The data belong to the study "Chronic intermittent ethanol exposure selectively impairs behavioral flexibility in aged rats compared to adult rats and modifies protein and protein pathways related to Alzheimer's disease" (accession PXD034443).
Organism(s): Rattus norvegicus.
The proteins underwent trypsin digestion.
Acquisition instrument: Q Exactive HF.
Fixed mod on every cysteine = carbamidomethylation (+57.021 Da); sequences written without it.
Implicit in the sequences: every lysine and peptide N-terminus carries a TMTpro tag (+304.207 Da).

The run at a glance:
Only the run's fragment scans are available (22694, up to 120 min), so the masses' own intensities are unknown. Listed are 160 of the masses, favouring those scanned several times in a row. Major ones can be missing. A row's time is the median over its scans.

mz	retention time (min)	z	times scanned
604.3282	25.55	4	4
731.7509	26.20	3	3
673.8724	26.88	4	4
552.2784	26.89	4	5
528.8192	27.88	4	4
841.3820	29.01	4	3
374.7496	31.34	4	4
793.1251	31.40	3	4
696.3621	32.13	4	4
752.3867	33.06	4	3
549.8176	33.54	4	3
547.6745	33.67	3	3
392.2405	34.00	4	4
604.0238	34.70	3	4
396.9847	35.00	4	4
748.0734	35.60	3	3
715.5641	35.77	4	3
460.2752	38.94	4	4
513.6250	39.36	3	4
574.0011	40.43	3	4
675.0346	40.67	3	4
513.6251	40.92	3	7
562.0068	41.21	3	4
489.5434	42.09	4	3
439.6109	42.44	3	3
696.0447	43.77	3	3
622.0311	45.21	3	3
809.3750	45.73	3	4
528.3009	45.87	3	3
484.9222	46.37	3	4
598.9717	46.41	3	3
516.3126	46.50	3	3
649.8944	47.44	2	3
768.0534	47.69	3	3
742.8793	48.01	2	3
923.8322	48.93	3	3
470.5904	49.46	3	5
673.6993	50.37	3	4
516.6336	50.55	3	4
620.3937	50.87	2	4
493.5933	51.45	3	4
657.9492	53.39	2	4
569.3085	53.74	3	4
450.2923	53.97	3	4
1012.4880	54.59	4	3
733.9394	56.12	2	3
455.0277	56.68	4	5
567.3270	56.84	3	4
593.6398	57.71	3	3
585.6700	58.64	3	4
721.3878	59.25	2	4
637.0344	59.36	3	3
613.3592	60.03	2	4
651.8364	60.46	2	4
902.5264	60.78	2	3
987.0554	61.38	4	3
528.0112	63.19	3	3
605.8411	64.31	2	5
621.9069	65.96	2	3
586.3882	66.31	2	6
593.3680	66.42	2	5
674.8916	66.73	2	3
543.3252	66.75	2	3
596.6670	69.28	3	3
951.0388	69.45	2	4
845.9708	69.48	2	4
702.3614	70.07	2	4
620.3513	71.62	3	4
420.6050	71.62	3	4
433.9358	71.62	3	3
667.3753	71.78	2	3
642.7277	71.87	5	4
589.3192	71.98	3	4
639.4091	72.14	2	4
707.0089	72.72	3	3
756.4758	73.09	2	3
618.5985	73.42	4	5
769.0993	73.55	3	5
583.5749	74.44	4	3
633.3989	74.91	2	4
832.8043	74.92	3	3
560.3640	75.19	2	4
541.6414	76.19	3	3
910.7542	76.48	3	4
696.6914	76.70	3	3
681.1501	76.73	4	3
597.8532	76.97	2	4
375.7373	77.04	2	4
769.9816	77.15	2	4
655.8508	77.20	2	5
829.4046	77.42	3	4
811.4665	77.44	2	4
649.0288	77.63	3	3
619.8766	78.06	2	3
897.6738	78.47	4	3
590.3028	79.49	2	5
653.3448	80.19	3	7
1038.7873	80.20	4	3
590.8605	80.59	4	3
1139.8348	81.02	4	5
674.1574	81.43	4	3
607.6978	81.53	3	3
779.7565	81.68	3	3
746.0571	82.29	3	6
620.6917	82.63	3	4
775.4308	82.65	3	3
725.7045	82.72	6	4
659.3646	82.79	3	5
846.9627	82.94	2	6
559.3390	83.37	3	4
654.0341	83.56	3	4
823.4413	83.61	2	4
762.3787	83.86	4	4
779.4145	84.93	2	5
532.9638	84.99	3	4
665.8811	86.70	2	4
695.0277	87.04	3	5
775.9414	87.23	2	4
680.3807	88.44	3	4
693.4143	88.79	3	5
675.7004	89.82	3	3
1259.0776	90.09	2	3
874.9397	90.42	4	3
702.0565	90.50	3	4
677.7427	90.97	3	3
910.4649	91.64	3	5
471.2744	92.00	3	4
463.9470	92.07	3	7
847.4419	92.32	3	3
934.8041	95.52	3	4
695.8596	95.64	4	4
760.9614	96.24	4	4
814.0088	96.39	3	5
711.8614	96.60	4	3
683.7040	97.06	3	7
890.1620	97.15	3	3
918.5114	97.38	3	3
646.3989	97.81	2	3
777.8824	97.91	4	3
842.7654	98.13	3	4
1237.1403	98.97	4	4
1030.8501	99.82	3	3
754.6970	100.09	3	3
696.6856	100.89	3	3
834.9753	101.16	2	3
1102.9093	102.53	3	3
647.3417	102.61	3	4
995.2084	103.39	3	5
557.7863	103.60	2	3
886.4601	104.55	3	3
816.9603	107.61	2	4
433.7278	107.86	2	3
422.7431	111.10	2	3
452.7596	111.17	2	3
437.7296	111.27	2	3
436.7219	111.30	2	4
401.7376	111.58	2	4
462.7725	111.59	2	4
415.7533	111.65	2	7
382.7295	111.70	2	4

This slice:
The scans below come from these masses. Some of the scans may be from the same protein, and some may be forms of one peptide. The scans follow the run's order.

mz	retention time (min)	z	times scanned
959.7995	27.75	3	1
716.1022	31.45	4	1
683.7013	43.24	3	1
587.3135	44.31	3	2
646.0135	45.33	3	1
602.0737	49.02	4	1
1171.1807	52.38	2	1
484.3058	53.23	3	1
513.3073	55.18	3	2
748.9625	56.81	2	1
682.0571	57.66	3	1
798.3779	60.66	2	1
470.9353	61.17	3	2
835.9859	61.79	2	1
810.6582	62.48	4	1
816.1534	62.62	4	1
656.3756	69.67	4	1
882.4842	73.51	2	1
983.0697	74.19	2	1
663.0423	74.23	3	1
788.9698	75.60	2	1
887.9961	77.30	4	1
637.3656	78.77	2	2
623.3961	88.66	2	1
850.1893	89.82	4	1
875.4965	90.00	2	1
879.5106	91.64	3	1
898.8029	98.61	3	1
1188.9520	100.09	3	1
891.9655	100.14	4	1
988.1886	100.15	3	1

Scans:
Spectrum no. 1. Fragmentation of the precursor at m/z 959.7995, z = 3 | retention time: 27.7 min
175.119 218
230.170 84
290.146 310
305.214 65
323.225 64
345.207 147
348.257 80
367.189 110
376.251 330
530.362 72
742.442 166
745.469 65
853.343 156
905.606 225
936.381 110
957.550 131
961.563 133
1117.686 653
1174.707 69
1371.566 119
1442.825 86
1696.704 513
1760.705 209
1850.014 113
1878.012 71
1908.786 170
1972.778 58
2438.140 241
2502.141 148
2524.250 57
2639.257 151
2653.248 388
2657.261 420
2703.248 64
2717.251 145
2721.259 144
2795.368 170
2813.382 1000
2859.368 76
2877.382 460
Putative IDs:
1. APKPDGPGGGPGGSHM(ox)GGNYGDDR (good, 90%)
Annotated peaks:
mz,ion
1117.686,b5
1696.704,y19-CH4SO
2877.382,precursor
376.251,b1
290.146,y2
2438.140,y23-CH4SO
905.606,b3
175.119,y1
1760.705,y19
1908.786,y21-CH4SO
742.442,PKPD internal
853.343,y8
2639.257,b23-CH4SO
2502.141,y23
1371.566,y14-CH4SO
1850.014,a15
936.381,y9-CH4SO
1442.825,b10
348.257,a1
1878.012,b15
1174.707,b6
305.214,whole tag
2703.248,b23
1972.778,y21
2524.250,b22-CH4SO

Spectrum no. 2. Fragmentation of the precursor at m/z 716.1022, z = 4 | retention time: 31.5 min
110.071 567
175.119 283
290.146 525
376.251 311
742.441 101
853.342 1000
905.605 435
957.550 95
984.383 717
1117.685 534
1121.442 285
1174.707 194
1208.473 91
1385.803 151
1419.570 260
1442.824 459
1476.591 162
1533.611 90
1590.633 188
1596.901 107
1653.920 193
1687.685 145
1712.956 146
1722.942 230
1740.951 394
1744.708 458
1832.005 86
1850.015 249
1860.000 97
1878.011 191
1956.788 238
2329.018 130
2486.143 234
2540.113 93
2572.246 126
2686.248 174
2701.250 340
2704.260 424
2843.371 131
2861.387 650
Against scan 1, the neutral mass is about 16.00 Da lighter. Shared peaks include scan 1's b3, b5, b6, b10, b15, y1, y2 and y8. Moved by the same mass: scan 1's y19 to 1744.708, y21 to 1956.788, y23 to 2486.143.
Putative IDs:
1. APKPDGPGGGPGGSHMGGNYGDDR (firm, 99%)
Annotated peaks:
mz,ion
853.342,y8
984.383,y9
2861.387,precursor
110.071,Imm-H
1117.685,b5
290.146,y2
1442.824,b10
1744.708,y19
905.605,b3
1740.951,b14
376.251,b1
1121.442,y10
175.119,y1
1419.570,y14
1850.015,a15
1956.788,y21
2486.143,y23
1722.942,b14-H2O
1174.707,b6
1653.920,b13
1878.011,b15
1590.633,y17
1476.591,y15
1385.803,b9
1712.956,a14
1687.685,y18
2572.246,b22
1596.901,b12
742.441,PKPD internal
1860.000,b15-H2O
1208.473,y11
1533.611,y16

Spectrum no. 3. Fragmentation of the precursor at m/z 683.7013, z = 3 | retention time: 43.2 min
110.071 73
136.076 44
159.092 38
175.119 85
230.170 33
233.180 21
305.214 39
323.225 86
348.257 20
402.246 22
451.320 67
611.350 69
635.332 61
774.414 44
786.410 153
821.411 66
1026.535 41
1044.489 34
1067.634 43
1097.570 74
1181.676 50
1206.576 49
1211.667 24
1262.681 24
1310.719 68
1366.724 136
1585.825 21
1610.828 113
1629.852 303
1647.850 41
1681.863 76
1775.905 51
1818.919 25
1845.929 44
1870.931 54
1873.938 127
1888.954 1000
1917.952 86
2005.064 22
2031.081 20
Putative IDs:
1. DGTGWIATRPASEQVR isolated at M+1 (good, 90%)
Annotated peaks:
mz,ion
786.410,y7
1610.828,y15-H2O
175.119,y1
1097.570,y10-NH3
821.411,b5
635.332,b4
1026.535,y9-NH3
305.214,whole tag
159.092,Imm-W
1262.681,b9
402.246,y3

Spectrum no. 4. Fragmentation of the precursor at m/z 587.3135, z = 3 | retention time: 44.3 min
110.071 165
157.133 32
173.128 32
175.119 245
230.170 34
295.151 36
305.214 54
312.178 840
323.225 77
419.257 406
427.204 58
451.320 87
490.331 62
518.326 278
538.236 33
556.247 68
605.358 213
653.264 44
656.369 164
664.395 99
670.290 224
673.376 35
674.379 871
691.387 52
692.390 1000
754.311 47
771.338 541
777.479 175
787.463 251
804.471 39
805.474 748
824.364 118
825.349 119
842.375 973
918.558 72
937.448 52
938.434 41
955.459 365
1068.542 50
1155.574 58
Putative IDs:
1. NVSSLIATNEDHR (firm, 99%)
Annotated peaks:
mz,ion
692.390,b4
842.375,y7
674.379,b4-H2O
312.178,y2
805.474,b5
771.338,y6
419.257,b1
955.459,y8
518.326,b2
787.463,b5-H2O
175.119,y1
670.290,y5
605.358,b3
777.479,a5
110.071,Imm-H
825.349,y7-NH3
824.364,y7-H2O
664.395,a4
918.558,b6
556.247,y4
490.331,a2
1155.574,y10
427.204,y3
305.214,whole tag
937.448,y8-H2O
1068.542,y9
754.311,y6-NH3
653.264,y5-NH3
938.434,y8-NH3
295.151,y2-NH3
538.236,y4-H2O

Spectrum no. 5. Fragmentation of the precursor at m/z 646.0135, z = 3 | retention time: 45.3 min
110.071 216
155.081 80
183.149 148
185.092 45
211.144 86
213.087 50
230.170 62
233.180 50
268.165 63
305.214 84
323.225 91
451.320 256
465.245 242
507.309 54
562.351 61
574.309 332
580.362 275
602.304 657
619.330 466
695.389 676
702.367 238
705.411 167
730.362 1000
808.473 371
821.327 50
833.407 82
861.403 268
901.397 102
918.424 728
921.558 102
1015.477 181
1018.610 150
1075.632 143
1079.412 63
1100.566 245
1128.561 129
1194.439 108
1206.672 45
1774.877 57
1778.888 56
Putative IDs:
1. CHQMGPLIDEK (firm, 99%)
Annotated peaks:
mz,ion
730.362,b3
918.424,b5
695.389,y3
602.304,b2
808.473,y4
574.309,a2
580.362,y2
861.403,b4
451.320,y1
1100.566,a7
465.245,b1
702.367,a3
110.071,Imm-H
1015.477,b6
1018.610,y6
183.149,PL-CO internal
1075.632,y7
1128.561,b7
921.558,y5
901.397,b5-NH3
211.144,PL internal
305.214,whole tag
833.407,a4
155.081,GP internal
268.165,GPL internal
562.351,y2-H2O
1206.672,y8

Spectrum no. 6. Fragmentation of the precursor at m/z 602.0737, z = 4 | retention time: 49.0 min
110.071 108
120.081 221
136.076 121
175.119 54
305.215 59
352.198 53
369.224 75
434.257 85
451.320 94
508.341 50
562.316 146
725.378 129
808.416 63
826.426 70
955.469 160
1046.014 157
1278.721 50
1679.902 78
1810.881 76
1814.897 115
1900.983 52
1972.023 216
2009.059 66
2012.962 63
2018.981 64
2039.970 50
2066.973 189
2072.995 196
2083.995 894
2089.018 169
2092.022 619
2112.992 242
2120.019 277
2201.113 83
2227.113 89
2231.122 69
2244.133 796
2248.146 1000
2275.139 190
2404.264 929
Putative IDs:
1. EAGYTEFTGPPQKPPR with a sodium ion in place of a proton (+21.982 Da) (unlocalised) (tentative, 40%)
2. another sequence or form (tentative, 60%)
Annotated peaks:
mz,ion
120.081,Imm-F
1972.023,y15
562.316,b3
725.378,b4
136.076,Imm-Y
434.257,b1
369.224,y3
826.426,b5
808.416,b5-H2O
305.215,whole tag
175.119,y1
352.198,y3-NH3
1900.983,y14

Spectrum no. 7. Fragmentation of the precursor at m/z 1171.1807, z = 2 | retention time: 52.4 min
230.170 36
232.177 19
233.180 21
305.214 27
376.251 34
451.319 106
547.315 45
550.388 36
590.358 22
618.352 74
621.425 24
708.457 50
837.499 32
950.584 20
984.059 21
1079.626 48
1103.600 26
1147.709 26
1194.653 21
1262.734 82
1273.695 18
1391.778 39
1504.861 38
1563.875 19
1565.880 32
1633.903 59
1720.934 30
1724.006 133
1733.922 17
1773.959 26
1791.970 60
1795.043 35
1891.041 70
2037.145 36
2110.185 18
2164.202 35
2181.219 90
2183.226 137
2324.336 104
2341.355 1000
Putative IDs:
1. AGNAPKDEIESAVK (firm, 99%)
Annotated peaks:
mz,ion
2341.355,precursor
1724.006,y10
451.319,y1
1262.734,b7
618.352,b4
1891.041,b13
1791.970,b12
1633.903,b10
708.457,y4
1079.626,y7
547.315,b3
1391.778,b8
1504.861,b9
550.388,y2
1795.043,y11
376.251,b1
837.499,y5
1720.934,b11
305.214,whole tag
1147.709,b6
1773.959,b12-H2O
621.425,y3
590.358,a4
1194.653,y8
950.584,y6

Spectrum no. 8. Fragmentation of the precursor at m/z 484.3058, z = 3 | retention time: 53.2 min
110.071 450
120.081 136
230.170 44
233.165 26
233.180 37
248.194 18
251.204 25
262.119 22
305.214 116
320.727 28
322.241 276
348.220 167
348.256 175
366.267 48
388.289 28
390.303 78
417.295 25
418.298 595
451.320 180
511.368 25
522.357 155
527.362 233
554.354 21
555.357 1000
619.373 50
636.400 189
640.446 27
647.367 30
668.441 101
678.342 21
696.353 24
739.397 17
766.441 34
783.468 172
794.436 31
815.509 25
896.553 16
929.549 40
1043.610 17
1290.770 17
Putative IDs:
1. LHIFNAK (firm, 99%)
Annotated peaks:
mz,ion
555.357,b2
418.298,b1
110.071,Imm-H
527.362,a2
636.400,y3
451.320,y1
783.468,y4
522.357,y2
120.081,Imm-F
305.214,whole tag
668.441,b3
390.303,a1
619.373,y3-NH3
929.549,b5
766.441,y4-NH3
640.446,a3
815.509,b4
262.119,FN internal
896.553,y5

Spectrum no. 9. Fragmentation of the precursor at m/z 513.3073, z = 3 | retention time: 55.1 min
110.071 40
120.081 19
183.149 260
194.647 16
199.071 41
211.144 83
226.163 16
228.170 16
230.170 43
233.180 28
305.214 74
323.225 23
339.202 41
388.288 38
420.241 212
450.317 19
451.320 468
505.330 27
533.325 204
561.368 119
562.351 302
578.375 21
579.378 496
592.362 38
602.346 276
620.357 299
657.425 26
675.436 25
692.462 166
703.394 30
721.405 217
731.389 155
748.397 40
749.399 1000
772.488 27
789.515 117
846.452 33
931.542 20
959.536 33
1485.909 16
Putative IDs:
1. DLSEPLQK (firm, 99%)
Annotated peaks:
mz,ion
749.399,b4
579.378,y2
451.320,y1
562.351,y2-NH3
620.357,b3
602.346,b3-H2O
183.149,PL-CO internal
721.405,a4
420.241,b1
533.325,b2
692.462,y3
731.389,b4-H2O
561.368,y2-H2O
789.515,y4
211.144,PL internal
305.214,whole tag
339.202,PLQ internal
592.362,a3
846.452,b5
959.536,b6
505.330,a2
772.488,y4-NH3
675.436,y3-NH3
931.542,a6
226.163,y1 2+

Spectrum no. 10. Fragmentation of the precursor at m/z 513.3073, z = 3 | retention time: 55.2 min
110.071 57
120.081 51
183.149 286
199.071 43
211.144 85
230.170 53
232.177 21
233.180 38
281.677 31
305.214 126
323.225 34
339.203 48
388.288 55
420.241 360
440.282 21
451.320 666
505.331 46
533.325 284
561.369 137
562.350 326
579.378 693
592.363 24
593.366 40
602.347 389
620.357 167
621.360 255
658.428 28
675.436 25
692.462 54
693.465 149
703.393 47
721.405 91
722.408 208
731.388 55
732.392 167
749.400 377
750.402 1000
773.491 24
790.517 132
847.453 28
The same precursor as scan 9 and at about the same time. The peaks in common include scan 9's b1, b2, b3, b4, y1, y2 and y3.
Putative IDs:
1. DLSEPLQK (firm, 99%)
Annotated peaks:
mz,ion
579.378,y2
451.320,y1
602.347,b3-H2O
749.400,b4
420.241,b1
562.350,y2-NH3
183.149,PL-CO internal
533.325,b2
620.357,b3
561.369,y2-H2O
305.214,whole tag
721.405,a4
211.144,PL internal
731.388,b4-H2O
692.462,y3
339.203,PLQ internal
505.331,a2
281.677,y2-NH3 2+
675.436,y3-NH3
592.363,a3

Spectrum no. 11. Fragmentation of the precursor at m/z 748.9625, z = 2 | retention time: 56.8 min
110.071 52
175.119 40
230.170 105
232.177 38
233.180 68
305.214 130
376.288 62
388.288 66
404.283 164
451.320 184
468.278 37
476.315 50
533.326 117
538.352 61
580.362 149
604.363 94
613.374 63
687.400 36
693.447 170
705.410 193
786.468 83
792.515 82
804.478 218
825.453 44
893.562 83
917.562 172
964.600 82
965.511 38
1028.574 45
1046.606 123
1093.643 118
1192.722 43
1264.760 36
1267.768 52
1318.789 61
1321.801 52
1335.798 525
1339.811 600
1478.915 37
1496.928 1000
Putative IDs:
1. VEATVIEK (firm, 99%)
Annotated peaks:
mz,ion
804.478,b5
705.410,b4
451.320,y1
917.562,b6
693.447,y3
404.283,b1
580.362,y2
305.214,whole tag
1046.606,b7
1093.643,y7
533.326,b2
604.363,b3
893.562,y5
786.468,b5-H2O
792.515,y4
964.600,y6
376.288,a1
687.400,b4-H2O

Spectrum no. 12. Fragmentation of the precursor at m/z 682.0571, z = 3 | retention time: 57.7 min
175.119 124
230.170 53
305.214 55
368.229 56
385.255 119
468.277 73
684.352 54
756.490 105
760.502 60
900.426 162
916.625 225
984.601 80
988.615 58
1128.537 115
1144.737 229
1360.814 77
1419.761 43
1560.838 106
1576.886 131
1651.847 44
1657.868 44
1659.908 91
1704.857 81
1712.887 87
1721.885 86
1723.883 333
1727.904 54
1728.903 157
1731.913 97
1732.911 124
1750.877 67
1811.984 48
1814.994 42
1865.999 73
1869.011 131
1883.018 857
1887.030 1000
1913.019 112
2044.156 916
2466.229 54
Putative IDs:
1. YSETDLDKVPLR (firm, 99%)
Annotated peaks:
mz,ion
2044.156,precursor
1144.737,y7
916.625,y5
900.426,b5
1576.886,y11
175.119,y1
385.255,y3
1128.537,b7
1560.838,b8
1659.908,b9
1360.814,y9
468.277,b1
368.229,y3-NH3
305.214,whole tag
684.352,b3

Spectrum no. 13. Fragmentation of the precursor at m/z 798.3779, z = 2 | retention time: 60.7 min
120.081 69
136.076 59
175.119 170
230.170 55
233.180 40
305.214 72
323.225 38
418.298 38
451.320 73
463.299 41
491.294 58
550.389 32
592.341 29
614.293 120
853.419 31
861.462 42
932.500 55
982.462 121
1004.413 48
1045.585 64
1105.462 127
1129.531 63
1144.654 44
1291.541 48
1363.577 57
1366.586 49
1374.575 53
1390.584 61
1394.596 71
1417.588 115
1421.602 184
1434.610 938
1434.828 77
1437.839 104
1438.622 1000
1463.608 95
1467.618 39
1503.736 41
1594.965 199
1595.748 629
Putative IDs:
1. WTCTEFYER (firm, 99%)
Annotated peaks:
mz,ion
1595.748,precursor
175.119,y1
1105.462,y8
982.462,b5
614.293,y4
305.214,whole tag
120.081,Imm-F
1129.531,b6
136.076,Imm-Y
491.294,b1
1004.413,y7
463.299,a1
853.419,b4
592.341,b2
Likely also present: IEANEALVK [z=2] - y1 451.320, y2 550.389, b5 861.462, b6 932.500, b7 1045.585, b8 1144.654

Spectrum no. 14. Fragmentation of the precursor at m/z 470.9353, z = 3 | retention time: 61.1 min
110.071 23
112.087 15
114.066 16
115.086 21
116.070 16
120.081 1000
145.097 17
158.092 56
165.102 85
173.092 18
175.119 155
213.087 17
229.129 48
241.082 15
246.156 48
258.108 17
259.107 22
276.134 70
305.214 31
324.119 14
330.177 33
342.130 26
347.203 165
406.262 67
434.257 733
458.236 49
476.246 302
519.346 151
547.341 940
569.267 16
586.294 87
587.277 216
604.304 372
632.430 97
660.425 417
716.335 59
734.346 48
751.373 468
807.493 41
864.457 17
Putative IDs:
1. ELIFQETAR (firm, 99%)
Annotated peaks:
mz,ion
120.081,Imm-F
547.341,b2
434.257,b1
751.373,y6
660.425,b3
604.304,y5
476.246,y4
587.277,y5-NH3
347.203,y3
175.119,y1
519.346,a2
632.430,a3
586.294,y5-H2O
165.102,y3-H2O 2+
276.134,FQ internal
406.262,a1
158.092,y1-NH3
458.236,y4-H2O
229.129,y2-NH3
246.156,y2
734.346,y6-NH3
807.493,b4
330.177,y3-NH3
305.214,whole tag
173.092,TA internal
145.097,TA-CO internal
258.108,QE internal
864.457,y7
112.087,Imm-R-NH3

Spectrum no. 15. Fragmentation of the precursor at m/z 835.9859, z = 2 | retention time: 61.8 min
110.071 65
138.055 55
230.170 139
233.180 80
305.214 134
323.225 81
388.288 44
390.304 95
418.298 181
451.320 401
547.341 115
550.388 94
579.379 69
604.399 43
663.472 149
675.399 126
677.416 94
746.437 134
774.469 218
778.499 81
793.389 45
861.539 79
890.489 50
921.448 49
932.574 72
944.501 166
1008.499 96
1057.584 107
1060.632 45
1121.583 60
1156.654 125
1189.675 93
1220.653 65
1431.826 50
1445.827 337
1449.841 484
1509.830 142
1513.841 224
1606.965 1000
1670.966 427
Putative IDs:
1. IEQAM(ox)DLVK (firm, 99%)
Annotated peaks:
mz,ion
1670.966,precursor
451.320,y1
418.298,b1
944.501,b6-CH4SO
663.472,y3
305.214,whole tag
746.437,b4
675.399,b3
1156.654,b8-CH4SO
547.341,b2
1057.584,b7-CH4SO
1008.499,b6
390.304,a1
550.388,y2
1189.675,y8-CH4SO
778.499,y4
861.539,y5-CH4SO
932.574,y6-CH4SO
1220.653,b8
1121.583,b7
1060.632,y7-CH4SO

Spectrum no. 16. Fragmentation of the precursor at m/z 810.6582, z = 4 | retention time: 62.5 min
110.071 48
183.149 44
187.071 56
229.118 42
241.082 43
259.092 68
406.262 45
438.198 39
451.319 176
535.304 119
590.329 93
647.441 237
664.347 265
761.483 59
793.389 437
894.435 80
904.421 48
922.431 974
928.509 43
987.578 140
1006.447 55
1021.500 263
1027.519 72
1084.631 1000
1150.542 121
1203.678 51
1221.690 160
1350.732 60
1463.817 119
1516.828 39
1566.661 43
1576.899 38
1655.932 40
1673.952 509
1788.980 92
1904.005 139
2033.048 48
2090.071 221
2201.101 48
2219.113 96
Putative IDs:
1. TEEEEVEGEDDPILEHPPENPVK (firm, 99%)
Annotated peaks:
mz,ion
1084.631,y7
922.431,b5
1673.952,y12
793.389,b4
664.347,b3
1021.500,b6
647.441,y3
2090.071,y16
451.319,y1
1221.690,y8
987.578,y6
1904.005,y14
1150.542,b7
535.304,b2
1463.817,y10
2219.113,y17
590.329,PILEH internal
1788.980,y13
894.435,a5
259.092,EE internal
1350.732,y9
761.483,y4
187.071,EG internal
1203.678,y8-H2O
904.421,b5-H2O
110.071,Imm-H
2033.048,y15
2201.101,y17-H2O
406.262,b1
1566.661,b11
241.082,EE-H2O internal
229.118,EV internal
1655.932,y12-H2O
438.198,PPEN internal
1576.899,y11

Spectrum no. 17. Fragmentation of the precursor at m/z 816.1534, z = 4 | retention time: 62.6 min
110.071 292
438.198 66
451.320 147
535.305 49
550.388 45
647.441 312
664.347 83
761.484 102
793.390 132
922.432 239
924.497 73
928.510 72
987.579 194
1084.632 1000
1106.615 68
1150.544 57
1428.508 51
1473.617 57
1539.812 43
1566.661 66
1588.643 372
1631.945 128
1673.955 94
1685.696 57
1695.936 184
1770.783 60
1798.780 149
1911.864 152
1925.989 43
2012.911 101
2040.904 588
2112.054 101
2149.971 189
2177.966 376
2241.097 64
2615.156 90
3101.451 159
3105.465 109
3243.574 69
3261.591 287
Relative to scan 16, this peptide measures about 21.98 Da heavier. Shared peaks include scan 16's b5, b7, y1, y3, y4, y6, y7 and y12. Shifted by that mass: scan 16's b11 to 1588.643, y14 to 1925.989, y16 to 2112.054, y17 to 2241.097.
Putative IDs:
1. TEEEEVEGEDDPILEHPPENPVK and a sodium ion in place of a proton (+21.982 Da), position not fixed by the fragments (good, 90%)
Annotated peaks:
mz,ion
1084.632,y7
2040.904,b15
2177.966,b16
1588.643,b11
647.441,y3
110.071,Imm-H
3261.591,precursor
922.432,b5
987.579,y6
2149.971,a16
1911.864,b14
1798.780,b13
451.320,y1
793.390,b4
761.484,y4
2012.911,a15
2112.054,y16
1673.955,y12
2615.156,b20
664.347,b3
438.198,PPEN internal
2241.097,y17
1770.783,a13
1150.544,b7
1685.696,b12
1473.617,b10
535.305,b2
550.388,y2
1925.989,y14

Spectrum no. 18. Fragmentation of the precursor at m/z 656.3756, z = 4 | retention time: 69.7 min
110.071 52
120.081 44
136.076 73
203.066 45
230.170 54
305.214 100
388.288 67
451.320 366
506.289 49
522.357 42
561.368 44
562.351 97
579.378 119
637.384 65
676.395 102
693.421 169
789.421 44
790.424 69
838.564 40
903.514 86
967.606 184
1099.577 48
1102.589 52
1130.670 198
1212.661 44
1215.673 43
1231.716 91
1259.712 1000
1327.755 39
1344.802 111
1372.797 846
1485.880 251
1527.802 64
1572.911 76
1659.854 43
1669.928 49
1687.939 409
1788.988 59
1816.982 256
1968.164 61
Putative IDs:
1. TKEYELLSDELNQK (firm, 99%)
Annotated peaks:
mz,ion
1259.712,b5
1372.797,b6
1687.939,b9
451.320,y1
1816.982,b10
1485.880,b7
1130.670,b4
967.606,b3
693.421,y3
579.378,y2
1344.802,a6
676.395,y3-NH3
305.214,whole tag
562.351,y2-NH3
1231.716,a5
1572.911,b8
136.076,Imm-Y
1788.988,a10
1669.928,b9-H2O
203.066,SD internal
561.368,y2-H2O
838.564,b2

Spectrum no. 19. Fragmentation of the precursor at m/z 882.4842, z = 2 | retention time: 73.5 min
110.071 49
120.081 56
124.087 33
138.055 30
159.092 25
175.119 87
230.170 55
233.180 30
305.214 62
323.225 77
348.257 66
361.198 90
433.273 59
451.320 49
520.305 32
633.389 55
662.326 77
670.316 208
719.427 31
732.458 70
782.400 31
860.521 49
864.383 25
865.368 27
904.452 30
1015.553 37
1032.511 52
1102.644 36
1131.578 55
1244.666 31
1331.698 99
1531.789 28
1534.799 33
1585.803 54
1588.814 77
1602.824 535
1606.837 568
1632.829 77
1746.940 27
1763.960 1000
Putative IDs:
1. QSLVQLEATEWR (firm, 99%)
Annotated peaks:
mz,ion
1763.960,precursor
1331.698,y11
361.198,y2
175.119,y1
662.326,y5
732.458,b4
305.214,whole tag
433.273,b1
1131.578,y9
633.389,b3
1032.511,y8
860.521,b5
1102.644,b7
520.305,b2
1244.666,y10
904.452,y7
159.092,Imm-W

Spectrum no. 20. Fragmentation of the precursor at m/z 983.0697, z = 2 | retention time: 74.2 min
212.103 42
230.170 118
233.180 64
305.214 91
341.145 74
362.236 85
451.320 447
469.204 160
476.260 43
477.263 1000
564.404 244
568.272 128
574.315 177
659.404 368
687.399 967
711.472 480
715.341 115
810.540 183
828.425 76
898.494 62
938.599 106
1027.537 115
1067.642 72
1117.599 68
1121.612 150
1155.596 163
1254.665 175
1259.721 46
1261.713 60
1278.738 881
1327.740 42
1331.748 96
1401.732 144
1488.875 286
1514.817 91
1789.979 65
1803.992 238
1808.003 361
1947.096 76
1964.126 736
Putative IDs:
1. GDPIPNEQVFIK (firm, 99%)
Annotated peaks:
mz,ion
477.263,b2
687.399,b4
1278.738,y8
711.472,y3
451.320,y1
659.404,a4
1488.875,y10
564.404,y2
810.540,y4
574.315,b3
1254.665,b9
1155.596,b8
469.204,PNEQ internal
1401.732,b10
568.272,PNEQV internal
715.341,PNEQVF internal
1027.537,b7
938.599,y5
305.214,whole tag
1514.817,b11
362.236,b1
341.145,PNE internal
1067.642,y6
898.494,b6
1261.713,y8-NH3
212.103,PN internal

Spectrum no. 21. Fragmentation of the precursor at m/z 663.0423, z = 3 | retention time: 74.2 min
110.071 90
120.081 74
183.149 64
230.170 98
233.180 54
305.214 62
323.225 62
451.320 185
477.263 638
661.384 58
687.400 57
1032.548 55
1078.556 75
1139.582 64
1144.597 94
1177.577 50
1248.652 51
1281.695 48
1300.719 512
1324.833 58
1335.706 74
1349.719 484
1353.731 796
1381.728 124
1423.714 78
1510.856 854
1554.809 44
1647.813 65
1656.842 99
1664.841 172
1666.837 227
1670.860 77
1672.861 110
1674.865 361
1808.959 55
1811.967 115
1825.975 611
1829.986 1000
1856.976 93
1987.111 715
Putative IDs:
1. GDPIPNEQVFIK and a sodium ion in place of a proton (+21.982 Da), position not fixed by the fragments (speculative, 30%)
2. another sequence or form (fair, 70%)
Annotated peaks:
mz,ion
1510.856,y10
1987.111,precursor
477.263,b2
1300.719,y8
451.320,y1
1423.714,b10
120.081,Imm-F
305.214,whole tag
687.400,b4
1177.577,b8

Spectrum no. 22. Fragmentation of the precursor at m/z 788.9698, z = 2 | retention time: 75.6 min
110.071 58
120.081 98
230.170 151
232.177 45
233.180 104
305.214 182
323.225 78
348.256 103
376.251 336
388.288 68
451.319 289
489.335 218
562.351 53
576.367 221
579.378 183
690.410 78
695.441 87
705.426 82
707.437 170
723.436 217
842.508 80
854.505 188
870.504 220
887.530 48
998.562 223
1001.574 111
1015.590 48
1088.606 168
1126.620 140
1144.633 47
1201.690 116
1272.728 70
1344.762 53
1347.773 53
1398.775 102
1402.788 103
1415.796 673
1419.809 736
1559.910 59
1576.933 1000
Putative IDs:
1. ALSFFQQK (firm, 99%)
Annotated peaks:
mz,ion
1576.933,precursor
376.251,b1
451.319,y1
998.562,b6
576.367,b3
870.504,b5
489.335,b2
723.436,b4
854.505,y4
579.378,y2
305.214,whole tag
707.437,y3
1088.606,y6
1126.620,b7
1201.690,y7
1001.574,y5
348.256,a1
120.081,Imm-F
695.441,a4
705.426,b4-H2O
842.508,a5
690.410,y3-NH3
562.351,y2-NH3

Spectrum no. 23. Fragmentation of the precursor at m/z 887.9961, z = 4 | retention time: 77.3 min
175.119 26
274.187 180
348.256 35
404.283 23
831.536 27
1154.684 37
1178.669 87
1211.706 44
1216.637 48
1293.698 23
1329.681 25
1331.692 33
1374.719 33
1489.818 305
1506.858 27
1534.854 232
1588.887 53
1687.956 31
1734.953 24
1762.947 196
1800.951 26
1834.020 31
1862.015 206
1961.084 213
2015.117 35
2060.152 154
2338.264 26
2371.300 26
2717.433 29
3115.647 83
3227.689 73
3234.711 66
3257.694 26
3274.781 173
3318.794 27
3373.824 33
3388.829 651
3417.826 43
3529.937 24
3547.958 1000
Putative IDs:
1. VGTLRPPEGPPEPMVVVPVDVEKEDVR (firm, 99%)
Annotated peaks:
mz,ion
1489.818,y10
1534.854,b12
1961.084,b16
1862.015,b15
1762.947,b14
274.187,y2
2060.152,b17
1178.669,y7
1588.887,y11
1211.706,b9
1154.684,b8
2015.117,y15
1687.956,y12
1834.020,a15
831.536,b5
1506.858,a12
2371.300,b20
175.119,y1
2338.264,y18
1734.953,a14
1293.698,y8
404.283,b1

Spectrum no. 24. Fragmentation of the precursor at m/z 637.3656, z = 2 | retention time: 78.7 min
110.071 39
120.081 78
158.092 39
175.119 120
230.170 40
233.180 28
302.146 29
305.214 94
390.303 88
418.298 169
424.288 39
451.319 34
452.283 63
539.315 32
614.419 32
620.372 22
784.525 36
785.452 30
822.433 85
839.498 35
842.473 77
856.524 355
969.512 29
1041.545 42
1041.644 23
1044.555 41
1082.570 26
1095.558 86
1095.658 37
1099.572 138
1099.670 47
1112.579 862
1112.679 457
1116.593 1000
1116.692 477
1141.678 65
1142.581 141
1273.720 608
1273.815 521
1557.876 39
Putative IDs:
1. FSVFGLGSR (good, 90%)
Annotated peaks:
mz,ion
1273.720,precursor
175.119,y1
305.214,whole tag
120.081,Imm-F
842.473,b5
452.283,b1
424.288,a1
158.092,y1-NH3
539.315,b2
785.452,b4
302.146,y3-NH3
620.372,b3-H2O

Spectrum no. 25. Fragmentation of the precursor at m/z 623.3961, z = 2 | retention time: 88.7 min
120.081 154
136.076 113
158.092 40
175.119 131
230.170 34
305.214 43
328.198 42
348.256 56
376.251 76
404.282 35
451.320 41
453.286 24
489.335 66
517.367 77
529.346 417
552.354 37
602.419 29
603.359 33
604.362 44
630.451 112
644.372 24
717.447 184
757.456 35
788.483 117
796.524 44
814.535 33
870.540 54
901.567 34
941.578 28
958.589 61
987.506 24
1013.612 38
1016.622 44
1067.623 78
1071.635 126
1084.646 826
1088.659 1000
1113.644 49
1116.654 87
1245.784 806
Putative IDs:
1. AILDALGLR (firm, 99%)
Annotated peaks:
mz,ion
1245.784,precursor
529.346,y5
717.447,b4
175.119,y1
788.483,b5
376.251,b1
489.335,b2
958.589,b7
348.256,a1
870.540,y8
305.214,whole tag
328.198,y3-NH3
158.092,y1-NH3
757.456,y7
901.567,b6
602.419,b3
644.372,y6

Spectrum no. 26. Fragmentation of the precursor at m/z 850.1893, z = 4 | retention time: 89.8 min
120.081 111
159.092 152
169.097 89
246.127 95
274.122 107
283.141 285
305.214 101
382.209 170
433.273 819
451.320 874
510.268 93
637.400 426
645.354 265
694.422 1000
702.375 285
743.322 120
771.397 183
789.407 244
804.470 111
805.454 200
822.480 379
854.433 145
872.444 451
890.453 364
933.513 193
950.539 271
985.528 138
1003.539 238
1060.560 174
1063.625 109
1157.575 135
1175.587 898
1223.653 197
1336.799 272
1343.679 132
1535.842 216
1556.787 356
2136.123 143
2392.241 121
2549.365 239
Putative IDs:
1. QPDGSTLGDPANVQFTEICIQQGWK (firm, 99%)
Annotated peaks:
mz,ion
694.422,y3
1175.587,b9
451.320,y1
433.273,b1
872.444,b6-H2O
637.400,y2
822.480,y4
890.453,b6
1556.787,b13
283.141,PAN internal
702.375,b4
950.539,y5
645.354,b3
789.407,b5
1003.539,b7
805.454,y4-NH3
1223.653,y7
933.513,y5-NH3
771.397,b5-H2O
1060.560,b8
382.209,PANV internal
159.092,Imm-W
985.528,b7-H2O
1157.575,b9-H2O
1343.679,b11
120.081,Imm-F
804.470,y4-H2O
1063.625,y6
274.122,IC internal
305.214,whole tag
246.127,IC-CO internal
510.268,PANVQ internal
169.097,PA internal

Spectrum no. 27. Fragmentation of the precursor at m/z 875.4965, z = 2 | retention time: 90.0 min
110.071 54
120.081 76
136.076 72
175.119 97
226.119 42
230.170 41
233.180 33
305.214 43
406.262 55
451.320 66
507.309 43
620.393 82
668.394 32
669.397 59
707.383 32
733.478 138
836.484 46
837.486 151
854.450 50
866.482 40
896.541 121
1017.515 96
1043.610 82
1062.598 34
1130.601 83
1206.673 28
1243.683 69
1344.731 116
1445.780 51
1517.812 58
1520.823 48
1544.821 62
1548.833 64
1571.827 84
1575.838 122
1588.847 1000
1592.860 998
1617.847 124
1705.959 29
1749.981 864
Putative IDs:
1. TTLLYFYQQLR (firm, 99%)
Annotated peaks:
mz,ion
1749.981,precursor
733.478,b4
896.541,b5
1344.731,y10
175.119,y1
1017.515,y7
1130.601,y8
620.393,b3
1043.610,b6
120.081,Imm-F
136.076,Imm-Y
1243.683,y9
406.262,b1
854.450,y6
507.309,b2
305.214,whole tag
707.383,y5
1206.673,b7

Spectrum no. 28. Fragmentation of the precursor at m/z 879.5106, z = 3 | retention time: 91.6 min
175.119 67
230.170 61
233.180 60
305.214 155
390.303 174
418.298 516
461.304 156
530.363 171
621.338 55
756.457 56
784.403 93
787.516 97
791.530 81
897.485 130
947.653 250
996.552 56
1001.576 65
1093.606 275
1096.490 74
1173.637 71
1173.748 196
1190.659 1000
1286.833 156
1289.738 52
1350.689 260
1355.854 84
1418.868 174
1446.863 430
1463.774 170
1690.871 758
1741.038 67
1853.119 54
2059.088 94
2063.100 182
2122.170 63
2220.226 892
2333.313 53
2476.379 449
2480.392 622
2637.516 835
Putative IDs:
1. LPKPELCPPVLYTLMTR (firm, 99%)
Annotated peaks:
mz,ion
1190.659,y10
418.298,b1
1446.863,b7
1093.606,y9
1350.689,y11
947.653,b3
1173.748,b5
1418.868,a7
390.303,a1
530.363,PK internal
1463.774,y12
1286.833,b6
305.214,whole tag
897.485,y7
784.403,y6
1173.637,y10-NH3
175.119,y1
2122.170,y15
996.552,y8
756.457,PKPE internal
621.338,y5
1853.119,b11

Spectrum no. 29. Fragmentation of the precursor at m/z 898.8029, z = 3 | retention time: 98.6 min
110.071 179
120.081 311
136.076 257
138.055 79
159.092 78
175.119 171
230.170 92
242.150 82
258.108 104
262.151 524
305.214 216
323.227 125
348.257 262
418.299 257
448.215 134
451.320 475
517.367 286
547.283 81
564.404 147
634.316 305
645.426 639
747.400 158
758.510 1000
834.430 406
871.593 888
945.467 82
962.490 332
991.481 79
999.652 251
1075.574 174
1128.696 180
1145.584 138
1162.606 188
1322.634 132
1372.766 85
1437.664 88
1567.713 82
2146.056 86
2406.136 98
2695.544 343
Putative IDs:
1. LVQLIQEEDCSLQSLSVADSR (firm, 99%)
Annotated peaks:
mz,ion
758.510,b4
871.593,b5
645.426,b3
262.151,y2
834.430,y8
962.490,y9
634.316,y6
517.367,b2
418.299,b1
999.652,b6
305.214,whole tag
1162.606,y11
1128.696,b7
1075.574,y10
175.119,y1
747.400,y7
1145.584,y11-NH3
448.215,y4
1322.634,y12
258.108,QE internal
1437.664,y13
1372.766,b9
242.150,QL internal
945.467,y9-NH3
547.283,y5

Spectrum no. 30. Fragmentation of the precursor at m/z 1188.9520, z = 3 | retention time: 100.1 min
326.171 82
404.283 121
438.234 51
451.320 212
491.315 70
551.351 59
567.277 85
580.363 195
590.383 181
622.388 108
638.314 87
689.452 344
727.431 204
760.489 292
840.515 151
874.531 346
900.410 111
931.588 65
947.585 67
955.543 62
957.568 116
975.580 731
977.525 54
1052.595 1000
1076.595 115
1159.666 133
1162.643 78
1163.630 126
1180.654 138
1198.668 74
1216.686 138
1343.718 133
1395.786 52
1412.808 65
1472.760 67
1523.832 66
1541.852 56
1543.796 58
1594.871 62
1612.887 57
Putative IDs:
1. VSVVANTPSGPVEAFDFAEYQPDLFEK (firm, 99%)
Annotated peaks:
mz,ion
1052.595,y6
975.580,b7
874.531,b6
689.452,b4
760.489,b5
451.320,y1
727.431,y3
580.363,y2
590.383,b3
840.515,y4
1180.654,y7
1216.686,b10
1159.666,b9
1343.718,y8
1163.630,y7-NH3
404.283,b1
957.568,b7-H2O
567.277,PSGPVE internal
326.171,PVE internal
1162.643,y7-H2O
1198.668,b10-H2O
491.315,b2
947.585,a7
1472.760,y9
1523.832,b13-H2O
1412.808,b12
1594.871,b14-H2O
955.543,y5
1543.796,y10
1612.887,b14
1541.852,b13
1395.786,b12-NH3
438.234,PSGPV internal

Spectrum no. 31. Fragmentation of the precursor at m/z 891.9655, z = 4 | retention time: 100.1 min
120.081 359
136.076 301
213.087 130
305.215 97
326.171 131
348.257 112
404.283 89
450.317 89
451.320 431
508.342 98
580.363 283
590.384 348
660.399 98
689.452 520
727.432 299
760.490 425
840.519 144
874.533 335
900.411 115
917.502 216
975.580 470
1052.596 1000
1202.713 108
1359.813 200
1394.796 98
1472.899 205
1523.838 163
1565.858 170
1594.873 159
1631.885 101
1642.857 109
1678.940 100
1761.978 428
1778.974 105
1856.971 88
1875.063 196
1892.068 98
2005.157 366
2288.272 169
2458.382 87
Same neutral mass as scan 30, in a different charge state and at about the same time. Recurring here: that scan's b5, b6, b7, y1, y2, y3, y4 and y6.
Putative IDs:
1. VSVVANTPSGPVEAFDFAEYQPDLFEK (good, 90%)
Annotated peaks:
mz,ion
1052.596,y6
689.452,b4
975.580,b7
451.320,y1
760.490,b5
120.081,Imm-F
590.384,b3
874.533,b6
136.076,Imm-Y
727.432,y3
580.363,y2
1523.838,b13-H2O
1594.873,b14-H2O
840.519,y4
326.171,PVE internal
213.087,PD internal
1394.796,b12-H2O
305.215,whole tag
404.283,b1
1856.971,b16-H2O

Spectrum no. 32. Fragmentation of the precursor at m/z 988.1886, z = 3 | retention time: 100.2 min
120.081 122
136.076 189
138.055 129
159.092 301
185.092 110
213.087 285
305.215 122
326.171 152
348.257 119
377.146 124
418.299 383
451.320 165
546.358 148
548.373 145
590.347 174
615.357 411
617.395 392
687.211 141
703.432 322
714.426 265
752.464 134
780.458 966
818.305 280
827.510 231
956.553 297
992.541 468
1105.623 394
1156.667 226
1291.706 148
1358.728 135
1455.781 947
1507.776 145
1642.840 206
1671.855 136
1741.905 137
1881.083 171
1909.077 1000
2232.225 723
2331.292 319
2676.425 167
Putative IDs:
1. LQAYPDIWSEPSDSLELVGAAGALR (firm, 99%)
Annotated peaks:
mz,ion
780.458,b4
1455.781,y15
992.541,b6
615.357,y7
1105.623,b7
617.395,b3
418.299,b1
159.092,Imm-W
956.553,y10
213.087,PD internal
714.426,y8
827.510,y9
1156.667,y12
136.076,Imm-Y
326.171,PDI internal
546.358,b2
1291.706,b8
1507.776,b10
1671.855,y17
1358.728,y14
752.464,a4
305.215,whole tag
185.092,PS internal

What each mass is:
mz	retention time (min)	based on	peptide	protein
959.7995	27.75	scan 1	APKPDGPGGGPGGSHM(ox)GGNYGDDR	Fus
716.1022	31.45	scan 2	APKPDGPGGGPGGSHMGGNYGDDR	Fus
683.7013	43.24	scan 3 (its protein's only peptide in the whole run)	DGTGWIATRPASEQVR isolated at M+1	Igsf1 (rests on one peptide)
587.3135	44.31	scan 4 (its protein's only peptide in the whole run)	NVSSLIATNEDHR	Apc (rests on one peptide)
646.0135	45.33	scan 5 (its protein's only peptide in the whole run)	CHQMGPLIDEK	Stam (rests on one peptide)
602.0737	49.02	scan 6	EAGYTEFTGPPQKPPR, carrying a sodium ion in place of a proton (+21.982 Da) at an undetermined site (only a guess)	Ptk2b, if the peptide is right
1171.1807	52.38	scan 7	AGNAPKDEIESAVK	Wars1
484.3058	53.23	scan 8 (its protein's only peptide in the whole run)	LHIFNAK	Phf6 (rests on one peptide)
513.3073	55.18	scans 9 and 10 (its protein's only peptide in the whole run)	DLSEPLQK	Bcl2l13 (rests on one peptide)
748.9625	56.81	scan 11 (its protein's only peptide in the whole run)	VEATVIEK	Mrpl21 (rests on one peptide)
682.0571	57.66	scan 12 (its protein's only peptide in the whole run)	YSETDLDKVPLR	RCG57798, isoform CRA_a (A6JHL9) (rests on one peptide)
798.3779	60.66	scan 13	WTCTEFYER	Tsc22d1
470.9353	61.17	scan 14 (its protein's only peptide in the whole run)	ELIFQETAR	Mapk3 (rests on one peptide)
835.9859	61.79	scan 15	IEQAM(ox)DLVK	Tsc22d1 (or a close relative)
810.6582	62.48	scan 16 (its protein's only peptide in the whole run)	TEEEEVEGEDDPILEHPPENPVK	Impact (rests on one peptide)
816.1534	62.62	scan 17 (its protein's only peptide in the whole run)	TEEEEVEGEDDPILEHPPENPVK plus a sodium ion in place of a proton (+21.982 Da), site not determined	Impact (rests on one peptide)
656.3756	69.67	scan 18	TKEYELLSDELNQK	Kif5b
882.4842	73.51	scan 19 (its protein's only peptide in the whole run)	QSLVQLEATEWR	Ppp1r18 (rests on one peptide)
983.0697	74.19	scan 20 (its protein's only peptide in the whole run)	GDPIPNEQVFIK	Mug1 (or a close relative) (rests on one peptide)
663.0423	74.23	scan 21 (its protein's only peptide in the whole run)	GDPIPNEQVFIK and a sodium ion in place of a proton (+21.982 Da), position not fixed by the fragments (only a guess)	Mug1 (or a close relative), if the peptide is right (rests on one peptide)
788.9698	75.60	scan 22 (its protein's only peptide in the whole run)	ALSFFQQK	Sema4a (rests on one peptide)
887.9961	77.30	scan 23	VGTLRPPEGPPEPMVVVPVDVEKEDVR	Ptk2b
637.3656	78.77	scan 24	FSVFGLGSR	Nos1
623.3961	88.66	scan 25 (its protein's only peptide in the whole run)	AILDALGLR	G4 (rests on one peptide)
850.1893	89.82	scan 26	QPDGSTLGDPANVQFTEICIQQGWK	Nos1
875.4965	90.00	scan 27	TTLLYFYQQLR	Ptk2b
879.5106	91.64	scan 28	LPKPELCPPVLYTLMTR	Ptk2b
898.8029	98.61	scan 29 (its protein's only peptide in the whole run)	LVQLIQEEDCSLQSLSVADSR	Carmil3 (rests on one peptide)
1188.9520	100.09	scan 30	VSVVANTPSGPVEAFDFAEYQPDLFEK	Col6a3
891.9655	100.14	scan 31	VSVVANTPSGPVEAFDFAEYQPDLFEK	Col6a3
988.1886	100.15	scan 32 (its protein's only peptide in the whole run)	LQAYPDIWSEPSDSLELVGAAGALR	Igsf1 (rests on one peptide)

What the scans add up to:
- Scans 3 and 32: 2 peptides of Immunoglobulin superfamily, member 1 (Igsf1, A0A8I6ATC3). These scans cover residues 611-626 and 1214-1238 of its 1245 residues.
- Scans 13 and 15: 2 peptides of TSC22 domain family protein 1 (Tsc22d1, P62501). These scans cover residues 416-424 and 961-969 of its 1050 residues. 1 of the peptides could also come from a close relative.
- Scans 23, 27 and 28: 3 peptides of Protein-tyrosine kinase 2-beta (Ptk2b, P70600). These scans cover residues 13-39, 149-159 and 644-660 of its 1009 residues. Scan 6 may belong here too.
- Scans 24 and 26: 2 peptides of Nitric oxide synthase 1 (Nos1, P29476). These scans cover residues 487-511 and 879-887 of its 1429 residues.